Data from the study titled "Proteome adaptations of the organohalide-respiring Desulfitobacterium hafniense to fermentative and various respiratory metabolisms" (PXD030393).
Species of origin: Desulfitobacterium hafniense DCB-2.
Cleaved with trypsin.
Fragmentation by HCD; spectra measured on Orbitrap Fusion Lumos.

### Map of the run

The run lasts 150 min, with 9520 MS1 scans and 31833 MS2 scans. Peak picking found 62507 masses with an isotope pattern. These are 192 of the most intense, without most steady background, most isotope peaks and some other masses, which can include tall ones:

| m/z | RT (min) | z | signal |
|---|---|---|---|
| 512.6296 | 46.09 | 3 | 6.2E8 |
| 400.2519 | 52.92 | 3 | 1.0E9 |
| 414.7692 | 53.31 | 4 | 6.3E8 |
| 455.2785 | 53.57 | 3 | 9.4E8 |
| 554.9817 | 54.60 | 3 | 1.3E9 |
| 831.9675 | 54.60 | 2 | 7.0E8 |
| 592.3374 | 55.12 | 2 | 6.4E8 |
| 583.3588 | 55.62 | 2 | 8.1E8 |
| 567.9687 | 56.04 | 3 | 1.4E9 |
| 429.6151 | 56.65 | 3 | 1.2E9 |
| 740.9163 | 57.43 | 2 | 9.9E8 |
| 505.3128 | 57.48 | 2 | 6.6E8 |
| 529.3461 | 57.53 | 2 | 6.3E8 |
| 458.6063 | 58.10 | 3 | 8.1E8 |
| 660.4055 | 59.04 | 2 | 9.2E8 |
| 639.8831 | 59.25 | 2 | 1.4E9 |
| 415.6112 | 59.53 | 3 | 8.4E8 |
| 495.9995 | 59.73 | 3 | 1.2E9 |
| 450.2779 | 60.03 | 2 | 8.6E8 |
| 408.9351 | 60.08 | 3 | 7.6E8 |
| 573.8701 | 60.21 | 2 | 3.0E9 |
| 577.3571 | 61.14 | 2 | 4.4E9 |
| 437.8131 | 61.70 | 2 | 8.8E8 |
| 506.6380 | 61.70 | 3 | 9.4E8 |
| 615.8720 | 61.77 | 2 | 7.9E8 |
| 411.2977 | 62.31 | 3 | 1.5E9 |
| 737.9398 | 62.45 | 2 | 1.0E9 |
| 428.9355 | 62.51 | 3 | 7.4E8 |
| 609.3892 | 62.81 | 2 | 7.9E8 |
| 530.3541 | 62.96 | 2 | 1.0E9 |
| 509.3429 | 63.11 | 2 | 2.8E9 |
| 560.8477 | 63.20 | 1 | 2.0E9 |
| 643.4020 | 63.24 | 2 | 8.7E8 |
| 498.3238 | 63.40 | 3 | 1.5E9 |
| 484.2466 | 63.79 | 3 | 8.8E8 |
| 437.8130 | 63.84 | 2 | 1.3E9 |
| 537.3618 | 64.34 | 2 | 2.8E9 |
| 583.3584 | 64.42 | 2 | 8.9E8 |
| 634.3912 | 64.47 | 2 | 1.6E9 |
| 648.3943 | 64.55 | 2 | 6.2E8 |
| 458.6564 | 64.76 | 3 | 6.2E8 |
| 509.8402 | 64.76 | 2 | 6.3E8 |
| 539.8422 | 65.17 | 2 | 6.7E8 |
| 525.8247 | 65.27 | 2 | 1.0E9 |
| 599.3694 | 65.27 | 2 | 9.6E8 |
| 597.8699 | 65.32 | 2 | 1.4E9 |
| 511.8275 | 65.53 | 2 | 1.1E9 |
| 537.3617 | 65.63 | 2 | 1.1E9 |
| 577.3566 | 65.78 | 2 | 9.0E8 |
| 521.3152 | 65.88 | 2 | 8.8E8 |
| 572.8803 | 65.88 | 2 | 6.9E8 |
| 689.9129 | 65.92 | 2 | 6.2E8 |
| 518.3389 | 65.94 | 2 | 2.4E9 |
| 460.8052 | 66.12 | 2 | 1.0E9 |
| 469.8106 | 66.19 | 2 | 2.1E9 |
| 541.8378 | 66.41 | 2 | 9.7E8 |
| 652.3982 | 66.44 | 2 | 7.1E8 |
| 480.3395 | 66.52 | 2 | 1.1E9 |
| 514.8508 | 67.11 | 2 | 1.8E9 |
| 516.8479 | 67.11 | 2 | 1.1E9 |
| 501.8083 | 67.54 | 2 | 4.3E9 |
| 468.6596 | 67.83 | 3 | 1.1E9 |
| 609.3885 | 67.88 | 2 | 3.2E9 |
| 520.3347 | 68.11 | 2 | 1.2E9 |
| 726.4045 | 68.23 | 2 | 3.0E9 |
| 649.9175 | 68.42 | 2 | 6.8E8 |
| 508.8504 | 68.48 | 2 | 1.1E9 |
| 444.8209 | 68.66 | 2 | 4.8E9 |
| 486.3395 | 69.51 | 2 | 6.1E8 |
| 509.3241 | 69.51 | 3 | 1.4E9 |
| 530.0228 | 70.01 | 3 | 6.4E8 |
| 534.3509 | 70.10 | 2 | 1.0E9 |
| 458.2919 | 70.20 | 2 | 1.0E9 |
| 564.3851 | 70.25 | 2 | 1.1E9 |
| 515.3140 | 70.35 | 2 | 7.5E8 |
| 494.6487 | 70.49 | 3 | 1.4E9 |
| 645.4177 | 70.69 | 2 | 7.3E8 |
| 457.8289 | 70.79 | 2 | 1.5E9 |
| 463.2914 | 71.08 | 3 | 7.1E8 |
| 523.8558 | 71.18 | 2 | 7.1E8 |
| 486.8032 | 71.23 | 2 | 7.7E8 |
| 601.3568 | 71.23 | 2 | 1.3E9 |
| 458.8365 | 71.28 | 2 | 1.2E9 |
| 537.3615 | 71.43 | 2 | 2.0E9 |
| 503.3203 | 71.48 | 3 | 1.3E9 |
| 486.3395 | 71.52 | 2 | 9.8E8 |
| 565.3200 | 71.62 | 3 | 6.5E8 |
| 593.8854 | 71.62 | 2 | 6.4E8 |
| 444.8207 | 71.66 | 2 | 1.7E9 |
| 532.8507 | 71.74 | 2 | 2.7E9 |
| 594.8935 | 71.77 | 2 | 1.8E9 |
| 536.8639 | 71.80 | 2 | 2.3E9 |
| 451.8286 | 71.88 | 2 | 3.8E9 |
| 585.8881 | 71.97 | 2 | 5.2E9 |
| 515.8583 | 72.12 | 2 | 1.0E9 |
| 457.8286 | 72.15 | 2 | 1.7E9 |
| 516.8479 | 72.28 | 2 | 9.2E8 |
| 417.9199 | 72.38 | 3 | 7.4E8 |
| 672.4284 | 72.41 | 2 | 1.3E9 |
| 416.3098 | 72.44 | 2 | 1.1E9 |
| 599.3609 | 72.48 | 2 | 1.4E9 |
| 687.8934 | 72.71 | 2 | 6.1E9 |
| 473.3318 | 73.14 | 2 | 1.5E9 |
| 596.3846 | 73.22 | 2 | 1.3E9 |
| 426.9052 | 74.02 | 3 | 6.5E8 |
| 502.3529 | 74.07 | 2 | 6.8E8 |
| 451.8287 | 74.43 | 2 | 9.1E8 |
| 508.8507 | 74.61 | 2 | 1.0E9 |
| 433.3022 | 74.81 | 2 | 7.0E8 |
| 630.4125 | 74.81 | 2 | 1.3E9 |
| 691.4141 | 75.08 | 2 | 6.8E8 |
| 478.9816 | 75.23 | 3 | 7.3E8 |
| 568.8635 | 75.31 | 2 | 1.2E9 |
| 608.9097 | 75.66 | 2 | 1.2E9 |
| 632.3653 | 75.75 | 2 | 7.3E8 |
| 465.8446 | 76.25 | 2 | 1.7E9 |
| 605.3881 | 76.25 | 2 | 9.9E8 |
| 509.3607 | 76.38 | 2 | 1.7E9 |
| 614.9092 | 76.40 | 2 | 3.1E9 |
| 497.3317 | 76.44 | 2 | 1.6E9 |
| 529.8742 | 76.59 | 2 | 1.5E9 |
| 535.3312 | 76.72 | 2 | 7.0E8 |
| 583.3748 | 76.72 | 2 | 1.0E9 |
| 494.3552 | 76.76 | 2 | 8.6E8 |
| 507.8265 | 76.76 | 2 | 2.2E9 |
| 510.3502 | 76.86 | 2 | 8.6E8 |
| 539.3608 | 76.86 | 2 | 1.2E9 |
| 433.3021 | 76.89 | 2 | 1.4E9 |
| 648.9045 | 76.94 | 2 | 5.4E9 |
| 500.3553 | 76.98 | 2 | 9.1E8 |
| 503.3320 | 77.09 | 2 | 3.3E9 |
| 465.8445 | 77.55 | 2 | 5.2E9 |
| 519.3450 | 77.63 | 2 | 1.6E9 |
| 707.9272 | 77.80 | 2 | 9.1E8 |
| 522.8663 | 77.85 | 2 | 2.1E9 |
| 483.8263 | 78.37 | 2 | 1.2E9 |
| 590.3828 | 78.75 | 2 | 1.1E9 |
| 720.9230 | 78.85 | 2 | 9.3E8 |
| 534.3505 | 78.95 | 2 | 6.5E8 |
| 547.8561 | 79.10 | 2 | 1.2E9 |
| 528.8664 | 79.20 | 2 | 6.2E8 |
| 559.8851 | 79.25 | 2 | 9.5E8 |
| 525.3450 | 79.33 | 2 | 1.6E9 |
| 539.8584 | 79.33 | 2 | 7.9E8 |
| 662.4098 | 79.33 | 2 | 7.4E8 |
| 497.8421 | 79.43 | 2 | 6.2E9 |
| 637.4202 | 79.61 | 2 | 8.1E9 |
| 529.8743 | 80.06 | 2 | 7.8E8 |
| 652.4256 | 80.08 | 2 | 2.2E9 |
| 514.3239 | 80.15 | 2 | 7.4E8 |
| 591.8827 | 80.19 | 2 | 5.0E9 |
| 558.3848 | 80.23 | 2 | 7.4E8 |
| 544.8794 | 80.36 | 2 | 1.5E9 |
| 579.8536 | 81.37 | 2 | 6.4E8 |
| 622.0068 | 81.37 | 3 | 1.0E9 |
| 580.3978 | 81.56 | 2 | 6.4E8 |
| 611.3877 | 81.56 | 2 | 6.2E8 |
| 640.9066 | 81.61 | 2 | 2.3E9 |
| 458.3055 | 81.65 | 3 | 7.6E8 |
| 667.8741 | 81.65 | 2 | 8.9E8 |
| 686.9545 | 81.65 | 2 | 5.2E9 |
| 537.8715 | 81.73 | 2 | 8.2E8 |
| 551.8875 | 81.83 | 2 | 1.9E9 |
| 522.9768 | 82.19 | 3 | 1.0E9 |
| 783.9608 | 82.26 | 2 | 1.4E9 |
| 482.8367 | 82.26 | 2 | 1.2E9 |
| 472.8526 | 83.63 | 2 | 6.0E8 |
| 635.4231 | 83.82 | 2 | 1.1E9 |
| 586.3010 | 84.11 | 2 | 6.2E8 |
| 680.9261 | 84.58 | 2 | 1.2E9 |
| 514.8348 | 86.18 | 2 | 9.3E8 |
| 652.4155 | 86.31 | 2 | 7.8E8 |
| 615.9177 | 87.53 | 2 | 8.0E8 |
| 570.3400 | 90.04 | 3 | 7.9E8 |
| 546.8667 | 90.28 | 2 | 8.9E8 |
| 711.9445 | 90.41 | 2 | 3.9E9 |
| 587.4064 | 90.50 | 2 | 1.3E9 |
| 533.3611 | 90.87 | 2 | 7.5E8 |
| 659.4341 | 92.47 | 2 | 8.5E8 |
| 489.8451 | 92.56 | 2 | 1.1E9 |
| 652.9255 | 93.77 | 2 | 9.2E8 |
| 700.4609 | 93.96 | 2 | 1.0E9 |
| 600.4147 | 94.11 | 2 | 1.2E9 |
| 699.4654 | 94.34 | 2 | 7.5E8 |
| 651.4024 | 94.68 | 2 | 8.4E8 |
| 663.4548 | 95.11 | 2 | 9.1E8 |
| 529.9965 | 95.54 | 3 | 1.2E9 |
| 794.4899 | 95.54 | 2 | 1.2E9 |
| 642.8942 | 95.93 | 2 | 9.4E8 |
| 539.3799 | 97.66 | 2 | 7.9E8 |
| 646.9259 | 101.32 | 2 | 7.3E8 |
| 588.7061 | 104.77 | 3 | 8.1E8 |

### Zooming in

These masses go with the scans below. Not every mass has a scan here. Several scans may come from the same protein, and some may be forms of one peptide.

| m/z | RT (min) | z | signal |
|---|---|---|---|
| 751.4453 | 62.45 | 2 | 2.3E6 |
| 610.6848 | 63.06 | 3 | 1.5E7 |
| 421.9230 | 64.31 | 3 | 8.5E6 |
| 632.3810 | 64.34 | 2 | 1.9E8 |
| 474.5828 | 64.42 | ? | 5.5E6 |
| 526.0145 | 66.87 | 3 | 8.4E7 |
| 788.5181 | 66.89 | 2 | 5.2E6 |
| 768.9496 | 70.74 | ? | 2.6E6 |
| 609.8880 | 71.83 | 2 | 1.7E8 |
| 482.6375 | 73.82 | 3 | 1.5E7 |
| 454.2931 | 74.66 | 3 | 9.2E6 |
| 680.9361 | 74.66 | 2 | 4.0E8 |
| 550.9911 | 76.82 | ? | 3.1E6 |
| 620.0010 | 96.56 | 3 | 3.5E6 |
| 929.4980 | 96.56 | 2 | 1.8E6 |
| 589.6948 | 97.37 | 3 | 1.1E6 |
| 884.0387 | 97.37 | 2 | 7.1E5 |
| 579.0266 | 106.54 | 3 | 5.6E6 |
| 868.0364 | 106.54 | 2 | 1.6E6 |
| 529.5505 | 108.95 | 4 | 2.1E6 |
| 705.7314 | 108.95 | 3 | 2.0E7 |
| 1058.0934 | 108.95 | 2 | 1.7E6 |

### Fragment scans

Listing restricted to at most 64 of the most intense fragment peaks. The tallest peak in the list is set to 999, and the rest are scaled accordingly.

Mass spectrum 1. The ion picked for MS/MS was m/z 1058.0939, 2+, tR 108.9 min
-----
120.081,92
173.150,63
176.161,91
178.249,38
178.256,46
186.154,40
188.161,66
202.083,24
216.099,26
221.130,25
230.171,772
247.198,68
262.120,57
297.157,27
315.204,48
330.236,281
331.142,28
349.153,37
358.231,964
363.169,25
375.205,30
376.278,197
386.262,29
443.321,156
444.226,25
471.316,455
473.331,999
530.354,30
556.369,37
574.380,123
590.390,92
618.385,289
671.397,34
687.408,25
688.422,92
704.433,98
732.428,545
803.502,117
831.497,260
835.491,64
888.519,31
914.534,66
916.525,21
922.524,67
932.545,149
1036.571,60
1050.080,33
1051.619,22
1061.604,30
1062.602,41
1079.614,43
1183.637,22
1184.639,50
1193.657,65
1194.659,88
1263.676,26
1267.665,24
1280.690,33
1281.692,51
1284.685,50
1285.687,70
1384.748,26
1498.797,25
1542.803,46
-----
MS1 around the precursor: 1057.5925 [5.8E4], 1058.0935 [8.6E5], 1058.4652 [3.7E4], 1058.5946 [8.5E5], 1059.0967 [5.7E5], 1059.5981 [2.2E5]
Putative IDs:
- (tmt)-QIFNVTFNSFNTPK(tmt) [99%]
From: Uncharacterized protein (Dhaf_3064, B8G026)
Fragment ions: 473.33 y2 | 358.23 b1 | 230.17 cleaved tag | 732.43 b4 | 471.32 b2 | 618.39 b3 | 330.24 a1 | 831.50 b5 | 376.28 y1 | 443.32 a2 | 932.55 b6 | 574.38 y3 | 803.50 a5 | 704.43 a4 | 590.39 a3 | 120.08 immonium F | 688.42 y4 | 1194.66 b8 isotope | 1285.69 y9 isotope | 922.52 y6 | 914.53 b6-18 | 1193.66 b8 | 835.49 y5 | 1036.57 y7 | 262.12 internal FN | 1281.69 b9 isotope | 1284.69 y9 | 1079.61 b7 | 556.37 y3-18 | 349.15 internal FNS | 671.40 y4-17 | 1280.69 b9 | 1061.60 b7-18 | 375.21 internal IFN | 331.14 internal FNS-18 | 216.10 internal NT | 363.17 internal TFN | 202.08 internal NS | 1267.67 y9-17 | 1051.62 a7 | 1183.64 y8

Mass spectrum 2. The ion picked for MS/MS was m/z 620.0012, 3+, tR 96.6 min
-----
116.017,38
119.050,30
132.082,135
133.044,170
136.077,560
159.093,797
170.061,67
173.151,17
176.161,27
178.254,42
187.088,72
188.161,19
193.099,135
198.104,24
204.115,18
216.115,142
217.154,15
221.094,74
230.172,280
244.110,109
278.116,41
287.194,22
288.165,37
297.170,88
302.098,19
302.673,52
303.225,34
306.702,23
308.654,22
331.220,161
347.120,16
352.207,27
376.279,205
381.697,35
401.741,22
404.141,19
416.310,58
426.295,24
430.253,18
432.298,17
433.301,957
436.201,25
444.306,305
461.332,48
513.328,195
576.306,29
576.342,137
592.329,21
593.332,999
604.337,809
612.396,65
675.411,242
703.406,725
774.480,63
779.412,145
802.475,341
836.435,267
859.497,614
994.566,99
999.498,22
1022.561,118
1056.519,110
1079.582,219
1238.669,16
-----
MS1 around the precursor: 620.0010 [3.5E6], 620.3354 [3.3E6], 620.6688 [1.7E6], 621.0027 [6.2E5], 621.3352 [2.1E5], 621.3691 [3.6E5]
Putative IDs:
- (tmt)-TIC(cam)VVGYGWC(cam)GK(tmt) [99%]
From: Adenosylhomocysteinase (ahcY, B8G010)
Fragment ions: 593.33 y3 | 433.30 y2 | 604.34 b3 | 159.09 immonium W | 703.41 b4 | 859.50 b6 | 136.08 immonium Y | 802.48 b5 | 444.31 b2 | 230.17 cleaved tag | 836.44 y5 | 675.41 a4 | 1079.58 b8 | 376.28 y1 | 133.04 immonium C(cam) | 331.22 b1 | 779.41 y4 | 216.12 internal GW-28 | 576.34 a3 | 193.10 internal GY-28 | 1022.56 b7 | 1056.52 y7 | 244.11 internal GW | 994.57 a7 | 297.17 y3^2 | 221.09 internal GY | 774.48 a5 | 416.31 a2 | 278.12 internal GYG | 381.70 y4-17^2 | 303.23 a1 | 576.31 y3-17 | 426.30 b2-18 | 999.50 y6 | 404.14 internal GWC(cam) | 347.12 internal WC(cam) | 217.15 y2^2

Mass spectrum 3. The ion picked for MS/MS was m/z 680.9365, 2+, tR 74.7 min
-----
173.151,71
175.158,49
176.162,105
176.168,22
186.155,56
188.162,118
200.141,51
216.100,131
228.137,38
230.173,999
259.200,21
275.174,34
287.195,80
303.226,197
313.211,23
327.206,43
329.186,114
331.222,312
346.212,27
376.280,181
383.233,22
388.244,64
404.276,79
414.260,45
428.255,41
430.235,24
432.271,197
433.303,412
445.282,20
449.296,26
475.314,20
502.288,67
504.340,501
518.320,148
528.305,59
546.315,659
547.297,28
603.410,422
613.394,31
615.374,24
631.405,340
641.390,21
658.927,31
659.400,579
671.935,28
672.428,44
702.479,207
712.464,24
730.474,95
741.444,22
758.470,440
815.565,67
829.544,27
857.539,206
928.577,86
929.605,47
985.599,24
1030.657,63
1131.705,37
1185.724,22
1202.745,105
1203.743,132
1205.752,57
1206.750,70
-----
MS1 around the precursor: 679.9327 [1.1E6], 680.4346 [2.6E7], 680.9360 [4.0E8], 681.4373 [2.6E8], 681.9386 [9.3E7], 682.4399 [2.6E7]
Putative IDs:
- (tmt)-TTNLVVAGK(tmt) [99%]
From: Adenosylhomocysteinase (ahcY, B8G010)
Fragment ions: 230.17 cleaved tag | 546.32 b3 | 659.40 b4 | 504.34 y3 | 758.47 b5 | 603.41 y4 | 433.30 y2 | 631.41 a4 | 331.22 b1 | 702.48 y5 | 857.54 b6 | 303.23 a1 | 432.27 b2 | 376.28 y1 | 518.32 a3 | 216.10 internal TN | 329.19 internal TNL | 730.47 a5 | 928.58 b7 | 404.28 a2 | 815.57 y6 | 1030.66 y8 | 528.31 b3-18 | 200.14 internal NL-28 | 929.61 y7 | 414.26 b2-18 | 672.43 p-17^2 | 327.21 internal NLV | 428.26 internal TNLV | 228.14 internal NL | 671.94 p-18^2 | 829.54 a6 | 985.60 b8 | 741.44 b5-17 | 641.39 b4-18

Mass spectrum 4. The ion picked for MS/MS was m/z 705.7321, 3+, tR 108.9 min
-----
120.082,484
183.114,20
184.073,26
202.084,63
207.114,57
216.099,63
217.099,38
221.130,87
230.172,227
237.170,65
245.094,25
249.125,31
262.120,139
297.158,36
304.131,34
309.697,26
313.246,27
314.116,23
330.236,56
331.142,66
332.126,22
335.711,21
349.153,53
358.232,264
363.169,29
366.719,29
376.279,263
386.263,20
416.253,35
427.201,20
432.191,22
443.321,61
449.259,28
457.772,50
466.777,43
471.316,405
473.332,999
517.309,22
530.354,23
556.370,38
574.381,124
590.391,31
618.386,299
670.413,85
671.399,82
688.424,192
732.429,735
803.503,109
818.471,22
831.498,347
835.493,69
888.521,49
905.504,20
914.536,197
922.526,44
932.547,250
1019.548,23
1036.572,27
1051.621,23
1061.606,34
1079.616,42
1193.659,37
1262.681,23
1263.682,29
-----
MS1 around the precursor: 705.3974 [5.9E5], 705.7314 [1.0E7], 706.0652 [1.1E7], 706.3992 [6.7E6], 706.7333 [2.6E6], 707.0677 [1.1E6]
Same neutral mass as scan 1, in a different charge state and at about the same time. The peaks in common include that scan's b8, y1, y2, y3, y4, y5, y6 and y7.
Putative IDs:
- (tmt)-QIFNVTFNSFNTPK(tmt) [99%]
From: Uncharacterized protein (Dhaf_3064, B8G026)
Fragment ions: 473.33 y2 | 732.43 b4 | 120.08 immonium F | 471.32 b2 | 831.50 b5 | 618.39 b3 | 358.23 b1 | 376.28 y1 | 932.55 b6 | 230.17 cleaved tag | 914.54 b6-18 | 688.42 y4 | 262.12 internal FN | 574.38 y3 | 803.50 a5 | 221.13 internal TF-28 | 670.41 y4-18 | 671.40 y4-17 | 835.49 y5 | 331.14 internal FNS-18 | 237.17 y2^2 | 216.10 internal NT | 202.08 internal NS | 443.32 a2 | 330.24 a1 | 349.15 internal FNS | 922.53 y6 | 1079.62 b7 | 556.37 y3-18 | 1193.66 b8 | 1061.61 b7-18 | 249.13 internal TF | 590.39 a3 | 1263.68 b9-18 isotope | 363.17 internal TFN | 1036.57 y7 | 184.07 internal NS-18 | 1019.55 y7-17 | 1051.62 a7 | 1262.68 b9-18 | 818.47 y5-17 | 335.71 y4-18^2 | 905.50 y6-17

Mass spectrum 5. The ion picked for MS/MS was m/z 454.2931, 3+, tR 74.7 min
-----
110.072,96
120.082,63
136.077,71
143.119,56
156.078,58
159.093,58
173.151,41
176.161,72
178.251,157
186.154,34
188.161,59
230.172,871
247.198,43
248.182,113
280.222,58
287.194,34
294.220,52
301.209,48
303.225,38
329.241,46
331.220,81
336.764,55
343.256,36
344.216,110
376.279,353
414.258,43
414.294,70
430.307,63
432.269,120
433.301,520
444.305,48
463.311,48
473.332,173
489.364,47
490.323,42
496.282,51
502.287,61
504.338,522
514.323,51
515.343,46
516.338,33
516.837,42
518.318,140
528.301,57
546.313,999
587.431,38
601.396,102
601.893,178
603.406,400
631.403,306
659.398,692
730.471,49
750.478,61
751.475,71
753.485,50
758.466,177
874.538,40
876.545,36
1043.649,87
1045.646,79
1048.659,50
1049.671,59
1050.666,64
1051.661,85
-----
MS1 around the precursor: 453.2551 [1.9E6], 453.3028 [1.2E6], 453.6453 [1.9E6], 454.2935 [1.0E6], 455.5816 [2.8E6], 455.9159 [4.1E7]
The same neutral mass as scan 3, at another charge and at about the same time. Recurring here: scan 3's b2, b3, b4, b5, y1, y2, y3 and y4.
Putative IDs:
- (tmt)-TTNLVVAGK(tmt) [99%]
From: Adenosylhomocysteinase (ahcY, B8G010)
Fragment ions: 546.31 b3 | 230.17 cleaved tag | 659.40 b4 | 504.34 y3 | 433.30 y2 | 603.41 y4 | 376.28 y1 | 631.40 a4 | 758.47 b5 | 518.32 a3 | 432.27 b2 | 331.22 b1 | 528.30 b3-18 | 730.47 a5 | 414.26 b2-18 | 303.23 a1

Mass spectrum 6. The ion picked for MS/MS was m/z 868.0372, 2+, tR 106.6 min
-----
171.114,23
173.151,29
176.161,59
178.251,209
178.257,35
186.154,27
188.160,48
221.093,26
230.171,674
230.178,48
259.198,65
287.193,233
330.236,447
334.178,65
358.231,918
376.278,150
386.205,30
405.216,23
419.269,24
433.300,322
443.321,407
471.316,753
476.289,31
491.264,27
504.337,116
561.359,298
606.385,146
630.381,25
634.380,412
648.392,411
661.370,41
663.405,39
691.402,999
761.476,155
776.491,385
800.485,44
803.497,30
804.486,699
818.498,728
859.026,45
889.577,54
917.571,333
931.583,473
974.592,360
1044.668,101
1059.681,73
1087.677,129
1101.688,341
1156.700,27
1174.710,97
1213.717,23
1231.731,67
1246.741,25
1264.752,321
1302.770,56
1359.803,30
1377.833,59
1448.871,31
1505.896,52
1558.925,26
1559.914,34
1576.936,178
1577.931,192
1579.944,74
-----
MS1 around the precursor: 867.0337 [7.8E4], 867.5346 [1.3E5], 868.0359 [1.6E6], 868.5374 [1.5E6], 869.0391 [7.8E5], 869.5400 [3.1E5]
Putative IDs:
- (tmt)-GAIYGIIGLSGAGK(tmt) [99%]
From: Methionine import ATP-binding protein MetN (metN, Q24QI5)
Fragment ions: 691.40 b5 | 358.23 b2 | 471.32 b3 | 818.50 y7 | 804.49 b6 | 230.17 cleaved tag | 931.58 y8 | 330.24 a2 | 634.38 b4 | 648.39 y5 | 443.32 a3 | 776.49 a6 | 974.59 b8 | 1101.69 y10 | 917.57 b7 | 433.30 y2 | 1264.75 y11 | 561.36 y4 | 287.19 b1 | 761.48 y6 | 376.28 y1 | 606.39 a4 | 1087.68 b9 | 504.34 y3 | 1044.67 y9 | 1174.71 b10 | 1059.68 a9 | 1231.73 b11 | 259.20 a1 | 334.18 internal IYG | 1377.83 y12 | 1302.77 b12 | 889.58 a7 | 859.03 p-18^2 | 800.49 y7-18 | 663.41 a5 | 1448.87 y13 | 1359.80 b13 | 1156.70 b10-18 | 221.09 internal YG | 1246.74 y11-18 | 630.38 y5-18 | 1213.72 b11-18 | 171.11 internal GI | 405.22 internal AIYG

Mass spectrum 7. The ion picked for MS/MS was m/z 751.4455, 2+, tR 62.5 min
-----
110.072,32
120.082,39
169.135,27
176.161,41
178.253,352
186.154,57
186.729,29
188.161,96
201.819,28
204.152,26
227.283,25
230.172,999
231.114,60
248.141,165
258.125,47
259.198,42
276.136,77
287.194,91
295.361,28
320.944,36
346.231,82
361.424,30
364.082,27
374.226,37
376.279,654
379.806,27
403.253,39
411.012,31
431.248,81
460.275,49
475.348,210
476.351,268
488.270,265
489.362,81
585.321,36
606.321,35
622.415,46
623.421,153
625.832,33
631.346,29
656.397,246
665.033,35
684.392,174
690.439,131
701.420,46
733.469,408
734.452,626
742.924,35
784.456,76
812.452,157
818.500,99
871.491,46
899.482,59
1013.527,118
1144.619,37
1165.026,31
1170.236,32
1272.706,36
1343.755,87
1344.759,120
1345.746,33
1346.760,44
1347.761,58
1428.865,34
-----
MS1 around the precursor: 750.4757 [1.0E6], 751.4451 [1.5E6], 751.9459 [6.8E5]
Putative IDs:
- (tmt)-GSGGPVQSNLK(tmt) [99%]
From: DNA polymerase I (Dhaf_0971, B8FYE5)
Fragment ions: 230.17 cleaved tag | 376.28 y1 | 488.27 b4 | 656.40 a6 | 684.39 b6 | 812.45 b7 | 690.44 y4 | 1013.53 b9 | 818.50 y5 | 287.19 b1 | 346.23 a2 | 431.25 b3 | 489.36 y2 | 784.46 a7 | 899.48 b8 | 460.28 a4 | 871.49 a8 | 259.20 a1 | 403.25 a3 | 374.23 b2 | 585.32 b5

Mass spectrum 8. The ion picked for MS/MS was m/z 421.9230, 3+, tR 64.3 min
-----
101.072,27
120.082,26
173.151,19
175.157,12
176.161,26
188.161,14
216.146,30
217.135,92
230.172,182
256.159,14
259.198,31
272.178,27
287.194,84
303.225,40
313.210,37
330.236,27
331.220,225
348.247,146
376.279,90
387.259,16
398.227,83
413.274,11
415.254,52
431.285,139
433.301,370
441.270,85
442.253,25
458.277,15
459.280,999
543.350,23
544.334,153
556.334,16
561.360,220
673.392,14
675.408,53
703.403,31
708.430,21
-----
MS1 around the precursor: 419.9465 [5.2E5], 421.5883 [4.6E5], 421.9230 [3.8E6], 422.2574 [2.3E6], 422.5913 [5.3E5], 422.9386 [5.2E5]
Putative IDs:
- (tmt)-TQPFQGK(tmt) [99%]
From: Adenosylhomocysteinase (ahcY, B8G010)
Fragment ions: 459.28 b2 | 433.30 y2 | 331.22 b1 | 561.36 y3 | 230.17 cleaved tag | 544.33 y3-17 | 431.29 a2 | 376.28 y1 | 441.27 b2-18 | 675.41 a4 | 303.23 a1 | 703.40 b4 | 101.07 immonium Q | 120.08 immonium F | 442.25 b2-17 | 543.35 y3-18 | 708.43 y4 | 556.33 b3

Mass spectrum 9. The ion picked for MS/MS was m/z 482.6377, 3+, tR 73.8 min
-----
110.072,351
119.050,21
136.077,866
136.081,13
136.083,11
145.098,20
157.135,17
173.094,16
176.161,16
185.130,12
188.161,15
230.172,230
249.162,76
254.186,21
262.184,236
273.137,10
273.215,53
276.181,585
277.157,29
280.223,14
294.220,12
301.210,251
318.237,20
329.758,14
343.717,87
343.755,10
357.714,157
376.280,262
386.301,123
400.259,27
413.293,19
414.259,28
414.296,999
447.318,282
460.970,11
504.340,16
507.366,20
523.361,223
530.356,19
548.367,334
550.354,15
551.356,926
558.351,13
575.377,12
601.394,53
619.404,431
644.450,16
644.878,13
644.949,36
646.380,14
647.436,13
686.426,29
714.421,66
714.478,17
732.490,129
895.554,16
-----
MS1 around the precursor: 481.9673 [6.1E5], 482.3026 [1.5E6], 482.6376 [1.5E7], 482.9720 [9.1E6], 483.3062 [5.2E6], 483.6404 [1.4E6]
Putative IDs:
- (tmt)-ALHYLATAK(tmt) [99%]
From: Adenosylhomocysteinase (ahcY, B8G010)
Fragment ions: 414.30 b2 | 551.36 b3 | 136.08 immonium Y | 276.18 b3^2 | 619.40 y4 | 110.07 immonium H | 548.37 y3 | 447.32 y2 | 376.28 y1 | 301.21 b1 | 230.17 cleaved tag | 523.36 a3 | 357.71 b4^2 | 732.49 y5 | 386.30 a2 | 249.16 internal YL-28 | 714.42 b4 | 601.39 y4-18 | 273.22 a1 | 277.16 internal YL | 686.43 a4 | 414.26 b5^2 | 145.10 internal AT-28 | 530.36 y3-18 | 157.14 internal LA-28 | 714.48 y5-18 | 895.55 y6 | 173.09 internal AT | 185.13 internal LA

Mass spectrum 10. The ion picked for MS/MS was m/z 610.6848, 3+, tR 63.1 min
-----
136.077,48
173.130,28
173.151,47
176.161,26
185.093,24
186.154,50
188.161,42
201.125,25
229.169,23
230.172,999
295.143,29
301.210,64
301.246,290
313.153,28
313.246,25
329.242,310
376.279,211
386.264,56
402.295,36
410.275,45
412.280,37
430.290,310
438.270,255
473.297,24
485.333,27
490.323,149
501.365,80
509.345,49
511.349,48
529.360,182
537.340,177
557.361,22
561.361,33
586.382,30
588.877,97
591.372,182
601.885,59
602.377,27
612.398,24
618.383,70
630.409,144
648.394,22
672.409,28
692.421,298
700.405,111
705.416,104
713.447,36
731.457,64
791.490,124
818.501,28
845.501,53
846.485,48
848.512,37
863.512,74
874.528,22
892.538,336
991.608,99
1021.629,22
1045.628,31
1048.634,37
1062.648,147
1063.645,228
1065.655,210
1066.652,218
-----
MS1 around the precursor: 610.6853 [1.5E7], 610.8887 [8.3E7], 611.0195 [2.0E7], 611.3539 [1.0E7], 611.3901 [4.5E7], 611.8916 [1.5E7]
Putative IDs:
- (tmt)-AHVYPSQLSGGQK(tmt) [99%]
From: Methionine import ATP-binding protein MetN (metN, Q24QI5)
Fragment ions: 230.17 cleaved tag | 438.27 b2 | 376.28 y1 | 537.34 b3 | 700.41 b4 | 705.42 y5 | 618.38 y4 | 301.21 b1 | 509.35 a3 | 136.08 immonium Y | 410.28 a2 | 561.36 y3 | 818.50 y6 | 672.41 a4
Probably co-isolated: (tmt)-VTVTTNK(tmt), 2+, precursor 610.89. Ions: 430.29 b2 | 490.32 y2 | 529.36 b3 | 591.37 y3 | 630.41 b4 | 692.42 y4 | 731.46 b5 | 791.49 y5 | 845.50 b6 | 892.54 y6

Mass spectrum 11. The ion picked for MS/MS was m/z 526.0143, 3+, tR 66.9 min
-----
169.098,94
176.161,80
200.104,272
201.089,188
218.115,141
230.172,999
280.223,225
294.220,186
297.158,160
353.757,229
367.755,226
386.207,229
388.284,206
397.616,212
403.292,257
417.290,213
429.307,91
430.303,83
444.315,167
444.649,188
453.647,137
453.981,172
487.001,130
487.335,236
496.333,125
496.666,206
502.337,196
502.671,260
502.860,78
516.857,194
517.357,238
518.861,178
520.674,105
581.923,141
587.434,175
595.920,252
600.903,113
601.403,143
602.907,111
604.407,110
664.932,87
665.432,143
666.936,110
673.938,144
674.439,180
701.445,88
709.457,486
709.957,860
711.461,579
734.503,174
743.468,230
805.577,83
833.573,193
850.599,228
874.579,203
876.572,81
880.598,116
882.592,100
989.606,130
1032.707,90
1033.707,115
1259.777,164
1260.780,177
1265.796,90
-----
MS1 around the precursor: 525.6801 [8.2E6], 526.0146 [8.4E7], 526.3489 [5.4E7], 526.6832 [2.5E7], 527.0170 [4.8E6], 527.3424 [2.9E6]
Putative IDs:
- (tmt)-K(tmt)FVK(tmt)PAQA [98%]
From: Uncharacterized protein (Dhaf_3064, B8G026)
Fragment ions: 230.17 cleaved tag | 200.10 y2-18 | 595.92 b4^2 | 743.47 y5 | 386.21 y4 | 367.76 b2^2 | 417.29 b3^2 | 833.57 b3 | 201.09 y2-17 | 294.22 b1^2 | 587.43 b1 | 734.50 b2 | 218.12 y2 | 989.61 y7 | 805.58 a3

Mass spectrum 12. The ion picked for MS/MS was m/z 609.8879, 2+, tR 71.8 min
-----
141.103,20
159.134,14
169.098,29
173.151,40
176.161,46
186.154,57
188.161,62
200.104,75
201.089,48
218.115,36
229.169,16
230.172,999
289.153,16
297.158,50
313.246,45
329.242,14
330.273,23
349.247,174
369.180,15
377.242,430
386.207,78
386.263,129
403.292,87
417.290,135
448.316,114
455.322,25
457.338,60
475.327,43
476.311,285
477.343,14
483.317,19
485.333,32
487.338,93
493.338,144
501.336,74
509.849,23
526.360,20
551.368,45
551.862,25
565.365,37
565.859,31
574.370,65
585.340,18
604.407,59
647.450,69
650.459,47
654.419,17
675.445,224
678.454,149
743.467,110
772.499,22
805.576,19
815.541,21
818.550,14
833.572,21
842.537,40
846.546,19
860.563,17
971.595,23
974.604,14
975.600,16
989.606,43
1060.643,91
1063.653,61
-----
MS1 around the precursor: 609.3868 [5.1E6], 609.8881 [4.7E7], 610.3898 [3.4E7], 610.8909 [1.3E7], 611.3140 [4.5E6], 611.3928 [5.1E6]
Compared with scan 11, this peptide measures about 357.26 Da lighter. Shared peaks include that scan's y2, y4 and y5. Shifted by that mass: scan 11's b2 to 377.24 (b1 here), b3 to 476.31 (b2 here).
Putative IDs:
- (tmt)-FVK(tmt)PAQA [99%]
From: Uncharacterized protein (Dhaf_3064, B8G026)
Fragment ions: 230.17 cleaved tag | 377.24 b1 | 476.31 b2 | 349.25 a1 | 448.32 a2 | 743.47 y5 | 386.21 y4 | 200.10 y2-18 | 501.34 b5^2 | 297.16 internal PAQ | 201.09 y2-17 | 842.54 y6 | 565.37 b6^2 | 218.12 y2 | 833.57 b3 | 526.36 internal K(tmt)PA | 805.58 a3 | 654.42 internal K(tmt)PAQ | 289.15 y3 | 369.18 y4-17

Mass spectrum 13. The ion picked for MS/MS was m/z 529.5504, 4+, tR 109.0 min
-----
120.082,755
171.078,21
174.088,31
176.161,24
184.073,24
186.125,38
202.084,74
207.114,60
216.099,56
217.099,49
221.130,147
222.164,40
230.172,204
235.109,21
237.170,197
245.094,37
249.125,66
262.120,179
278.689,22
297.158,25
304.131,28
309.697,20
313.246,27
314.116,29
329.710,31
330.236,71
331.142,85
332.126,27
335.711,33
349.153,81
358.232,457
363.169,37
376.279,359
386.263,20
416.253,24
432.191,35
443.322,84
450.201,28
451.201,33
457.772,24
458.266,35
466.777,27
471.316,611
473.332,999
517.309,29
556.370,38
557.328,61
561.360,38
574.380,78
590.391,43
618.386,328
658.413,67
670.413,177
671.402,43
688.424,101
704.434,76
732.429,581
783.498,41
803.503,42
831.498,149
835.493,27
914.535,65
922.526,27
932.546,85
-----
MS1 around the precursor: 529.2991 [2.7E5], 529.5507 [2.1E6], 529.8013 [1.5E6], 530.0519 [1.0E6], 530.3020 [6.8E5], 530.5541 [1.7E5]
Same neutral mass as scan 1, in a different charge state and at about the same time. The peaks in common include that scan's b5, b6, y1, y2, y3, y4, y5 and y6.
Putative IDs:
- (tmt)-QIFNVTFNSFNTPK(tmt) [99%]
From: Uncharacterized protein (Dhaf_3064, B8G026)
Fragment ions: 473.33 y2 | 120.08 immonium F | 471.32 b2 | 732.43 b4 | 358.23 b1 | 376.28 y1 | 618.39 b3 | 230.17 cleaved tag | 237.17 y2^2 | 262.12 internal FN | 670.41 y4-18 | 831.50 b5 | 221.13 internal TF-28 | 688.42 y4 | 331.14 internal FNS-18 | 932.55 b6 | 443.32 a2 | 349.15 internal FNS | 574.38 y3 | 704.43 a4 | 202.08 internal NS | 330.24 a1 | 249.13 internal TF | 914.54 b6-18 | 207.11 internal SF-28 | 216.10 internal NT | 217.10 internal SF-18 | 671.40 y4-17 | 590.39 a3 | 803.50 a5 | 556.37 y3-18 | 363.17 internal TFN | 335.71 y4-18^2 | 174.09 internal NS-28 | 450.20 internal TFNS | 835.49 y5 | 922.53 y6 | 184.07 internal NS-18 | 278.69 y3-18^2 | 235.11 internal SF

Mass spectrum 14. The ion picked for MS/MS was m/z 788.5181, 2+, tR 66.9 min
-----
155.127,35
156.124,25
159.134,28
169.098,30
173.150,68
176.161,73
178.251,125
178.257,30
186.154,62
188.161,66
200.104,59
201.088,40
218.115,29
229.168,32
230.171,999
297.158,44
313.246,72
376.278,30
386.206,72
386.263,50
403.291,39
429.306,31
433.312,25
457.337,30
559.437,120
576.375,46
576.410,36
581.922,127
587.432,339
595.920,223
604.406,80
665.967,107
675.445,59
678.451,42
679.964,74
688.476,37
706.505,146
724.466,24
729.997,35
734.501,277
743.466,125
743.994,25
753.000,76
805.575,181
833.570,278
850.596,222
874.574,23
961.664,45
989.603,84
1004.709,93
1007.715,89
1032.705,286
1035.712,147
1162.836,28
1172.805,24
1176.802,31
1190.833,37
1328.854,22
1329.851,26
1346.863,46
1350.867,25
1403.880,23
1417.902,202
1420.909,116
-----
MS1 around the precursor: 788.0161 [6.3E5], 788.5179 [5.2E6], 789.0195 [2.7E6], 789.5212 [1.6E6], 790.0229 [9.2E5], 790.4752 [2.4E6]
The same neutral mass as scan 11, in a different charge state and at about the same time. Shared peaks include scan 11's b1, b2, b3, b4^2, y2, y4, y5 and y7.
Putative IDs:
- (tmt)-K(tmt)FVK(tmt)PAQA [99%]
From: Uncharacterized protein (Dhaf_3064, B8G026)
Fragment ions: 230.17 cleaved tag | 587.43 b1 | 833.57 b3 | 734.50 b2 | 595.92 b4^2 | 805.58 a3 | 706.51 a2 | 743.47 y5 | 559.44 a1 | 989.60 y7 | 604.41 internal FVK(tmt) | 679.96 b6^2 | 386.21 y4 | 200.10 y2-18 | 297.16 internal PAQ | 201.09 y2-17 | 1190.83 b4 | 218.12 y2 | 1162.84 a4 | 743.99 b7^2

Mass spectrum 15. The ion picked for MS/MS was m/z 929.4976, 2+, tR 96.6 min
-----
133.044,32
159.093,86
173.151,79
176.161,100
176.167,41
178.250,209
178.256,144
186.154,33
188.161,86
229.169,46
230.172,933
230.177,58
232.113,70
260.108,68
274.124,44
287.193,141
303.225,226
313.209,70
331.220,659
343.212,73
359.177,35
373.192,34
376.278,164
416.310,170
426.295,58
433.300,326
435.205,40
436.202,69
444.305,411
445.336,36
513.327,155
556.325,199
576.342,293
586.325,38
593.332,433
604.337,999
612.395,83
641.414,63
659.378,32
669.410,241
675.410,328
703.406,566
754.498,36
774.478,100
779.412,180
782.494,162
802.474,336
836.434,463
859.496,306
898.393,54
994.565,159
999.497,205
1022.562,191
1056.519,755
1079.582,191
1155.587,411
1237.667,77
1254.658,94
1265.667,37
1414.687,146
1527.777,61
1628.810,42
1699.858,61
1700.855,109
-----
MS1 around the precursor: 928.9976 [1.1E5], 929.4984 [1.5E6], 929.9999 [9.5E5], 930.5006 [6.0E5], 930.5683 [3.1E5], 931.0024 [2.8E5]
Same neutral mass as scan 2, in a different charge state and at about the same time. Shared peaks include that scan's b8, y1, y2, y3, y4, y5, y6 and y7.
Putative IDs:
- (tmt)-TIC(cam)VVGYGWC(cam)GK(tmt) [99%]
From: Adenosylhomocysteinase (ahcY, B8G010)
Fragment ions: 604.34 b3 | 230.17 cleaved tag | 1056.52 y7 | 331.22 b1 | 703.41 b4 | 836.43 y5 | 593.33 y3 | 1155.59 y8 | 444.31 b2 | 802.47 b5 | 675.41 a4 | 433.30 y2 | 859.50 b6 | 576.34 a3 | 303.23 a1 | 999.50 y6 | 1022.56 b7 | 1079.58 b8 | 779.41 y4 | 416.31 a2 | 376.28 y1 | 994.57 a7 | 1414.69 y10 | 774.48 a5 | 1254.66 y9 | 159.09 immonium W | 1237.67 a9 | 232.11 internal C(cam)V-28 | 260.11 internal C(cam)V | 1527.78 y11 | 426.30 b2-18 | 274.12 internal IC(cam) | 586.33 b3-18 | 1265.67 b9 | 359.18 internal C(cam)VV | 373.19 internal IC(cam)V | 133.04 immonium C(cam)

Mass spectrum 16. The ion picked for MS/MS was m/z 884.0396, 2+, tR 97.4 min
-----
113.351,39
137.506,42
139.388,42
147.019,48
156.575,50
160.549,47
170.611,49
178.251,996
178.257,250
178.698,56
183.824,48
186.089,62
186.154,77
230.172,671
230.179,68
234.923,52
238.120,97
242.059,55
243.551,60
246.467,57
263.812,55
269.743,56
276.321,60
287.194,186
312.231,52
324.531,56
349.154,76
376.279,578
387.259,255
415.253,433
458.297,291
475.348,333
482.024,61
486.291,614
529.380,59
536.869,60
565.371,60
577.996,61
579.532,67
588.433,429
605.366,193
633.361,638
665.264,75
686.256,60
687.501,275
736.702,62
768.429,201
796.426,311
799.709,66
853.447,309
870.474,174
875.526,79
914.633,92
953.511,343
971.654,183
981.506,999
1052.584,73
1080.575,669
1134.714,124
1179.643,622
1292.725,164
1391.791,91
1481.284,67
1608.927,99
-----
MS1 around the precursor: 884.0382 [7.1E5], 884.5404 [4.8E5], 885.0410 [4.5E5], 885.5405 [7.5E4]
Putative IDs:
- (tmt)-GQAFYGQVVLVK(tmt) [99%]
From: PhoH family protein (Dhaf_3602, B8FQT2)
Fragment ions: 981.51 b7 | 230.17 cleaved tag | 1080.58 b8 | 633.36 b4 | 1179.64 b9 | 486.29 b3 | 376.28 y1 | 415.25 b2 | 588.43 y3 | 953.51 a7 | 475.35 y2 | 796.43 b5 | 853.45 b6 | 458.30 a3 | 687.50 y4 | 387.26 a2 | 768.43 a5 | 605.37 a4 | 287.19 b1 | 971.65 y7 | 1292.73 b10 | 1134.71 y8 | 914.63 y6 | 1391.79 b11 | 875.53 p-17^2 | 349.15 internal YGQ | 1052.58 a8 | 186.09 internal GQ | 312.23 internal VVL

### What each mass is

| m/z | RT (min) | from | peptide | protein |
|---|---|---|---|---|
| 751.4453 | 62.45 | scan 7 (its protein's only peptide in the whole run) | (tmt)-GSGGPVQSNLK(tmt) | DNA polymerase I (B8FYE5) (rests on one peptide) |
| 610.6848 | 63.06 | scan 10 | (tmt)-AHVYPSQLSGGQK(tmt) | metN |
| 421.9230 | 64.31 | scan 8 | (tmt)-TQPFQGK(tmt) | ahcY |
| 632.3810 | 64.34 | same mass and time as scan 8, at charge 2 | (tmt)-TQPFQGK(tmt) | ahcY |
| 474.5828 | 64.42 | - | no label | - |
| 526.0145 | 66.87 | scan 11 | (tmt)-K(tmt)FVK(tmt)PAQA | Uncharacterized protein (B8G026) |
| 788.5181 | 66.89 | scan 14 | (tmt)-K(tmt)FVK(tmt)PAQA | Uncharacterized protein (B8G026) |
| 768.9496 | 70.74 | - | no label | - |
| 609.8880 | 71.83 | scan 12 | (tmt)-FVK(tmt)PAQA | Uncharacterized protein (B8G026) |
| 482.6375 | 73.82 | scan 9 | (tmt)-ALHYLATAK(tmt) | ahcY |
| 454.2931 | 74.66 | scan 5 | (tmt)-TTNLVVAGK(tmt) | ahcY |
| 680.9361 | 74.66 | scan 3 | (tmt)-TTNLVVAGK(tmt) | ahcY |
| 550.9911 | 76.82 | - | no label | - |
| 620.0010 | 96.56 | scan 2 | (tmt)-TIC(cam)VVGYGWC(cam)GK(tmt) | ahcY |
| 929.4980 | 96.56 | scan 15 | (tmt)-TIC(cam)VVGYGWC(cam)GK(tmt) | ahcY |
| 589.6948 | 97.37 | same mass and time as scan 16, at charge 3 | (tmt)-GQAFYGQVVLVK(tmt) | PhoH family protein (B8FQT2) |
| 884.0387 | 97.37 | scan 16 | (tmt)-GQAFYGQVVLVK(tmt) | PhoH family protein (B8FQT2) |
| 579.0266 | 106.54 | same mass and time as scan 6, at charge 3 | (tmt)-GAIYGIIGLSGAGK(tmt) | metN |
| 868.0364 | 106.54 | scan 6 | (tmt)-GAIYGIIGLSGAGK(tmt) | metN |
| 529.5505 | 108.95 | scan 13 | (tmt)-QIFNVTFNSFNTPK(tmt) | Uncharacterized protein (B8G026) |
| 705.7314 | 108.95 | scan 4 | (tmt)-QIFNVTFNSFNTPK(tmt) | Uncharacterized protein (B8G026) |
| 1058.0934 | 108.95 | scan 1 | (tmt)-QIFNVTFNSFNTPK(tmt) | Uncharacterized protein (B8G026) |

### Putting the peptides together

- Scans 1, 4, 11, 12, 13 and 14: 3 peptides of Uncharacterized protein (Dhaf_3064, B8G026). These scans cover residues 27-40 and 44-51 of its 51 residues.
- Scans 2, 3, 5, 8, 9 and 15: 4 peptides of Adenosylhomocysteinase (ahcY, B8G010). These scans cover residues 50-56, 211-231 and 373-381 of its 428 residues.
- Scans 6 and 10: 2 peptides of Methionine import ATP-binding protein MetN (metN, Q24QI5). These scans cover residues 31-44 and 134-146 of its 340 residues.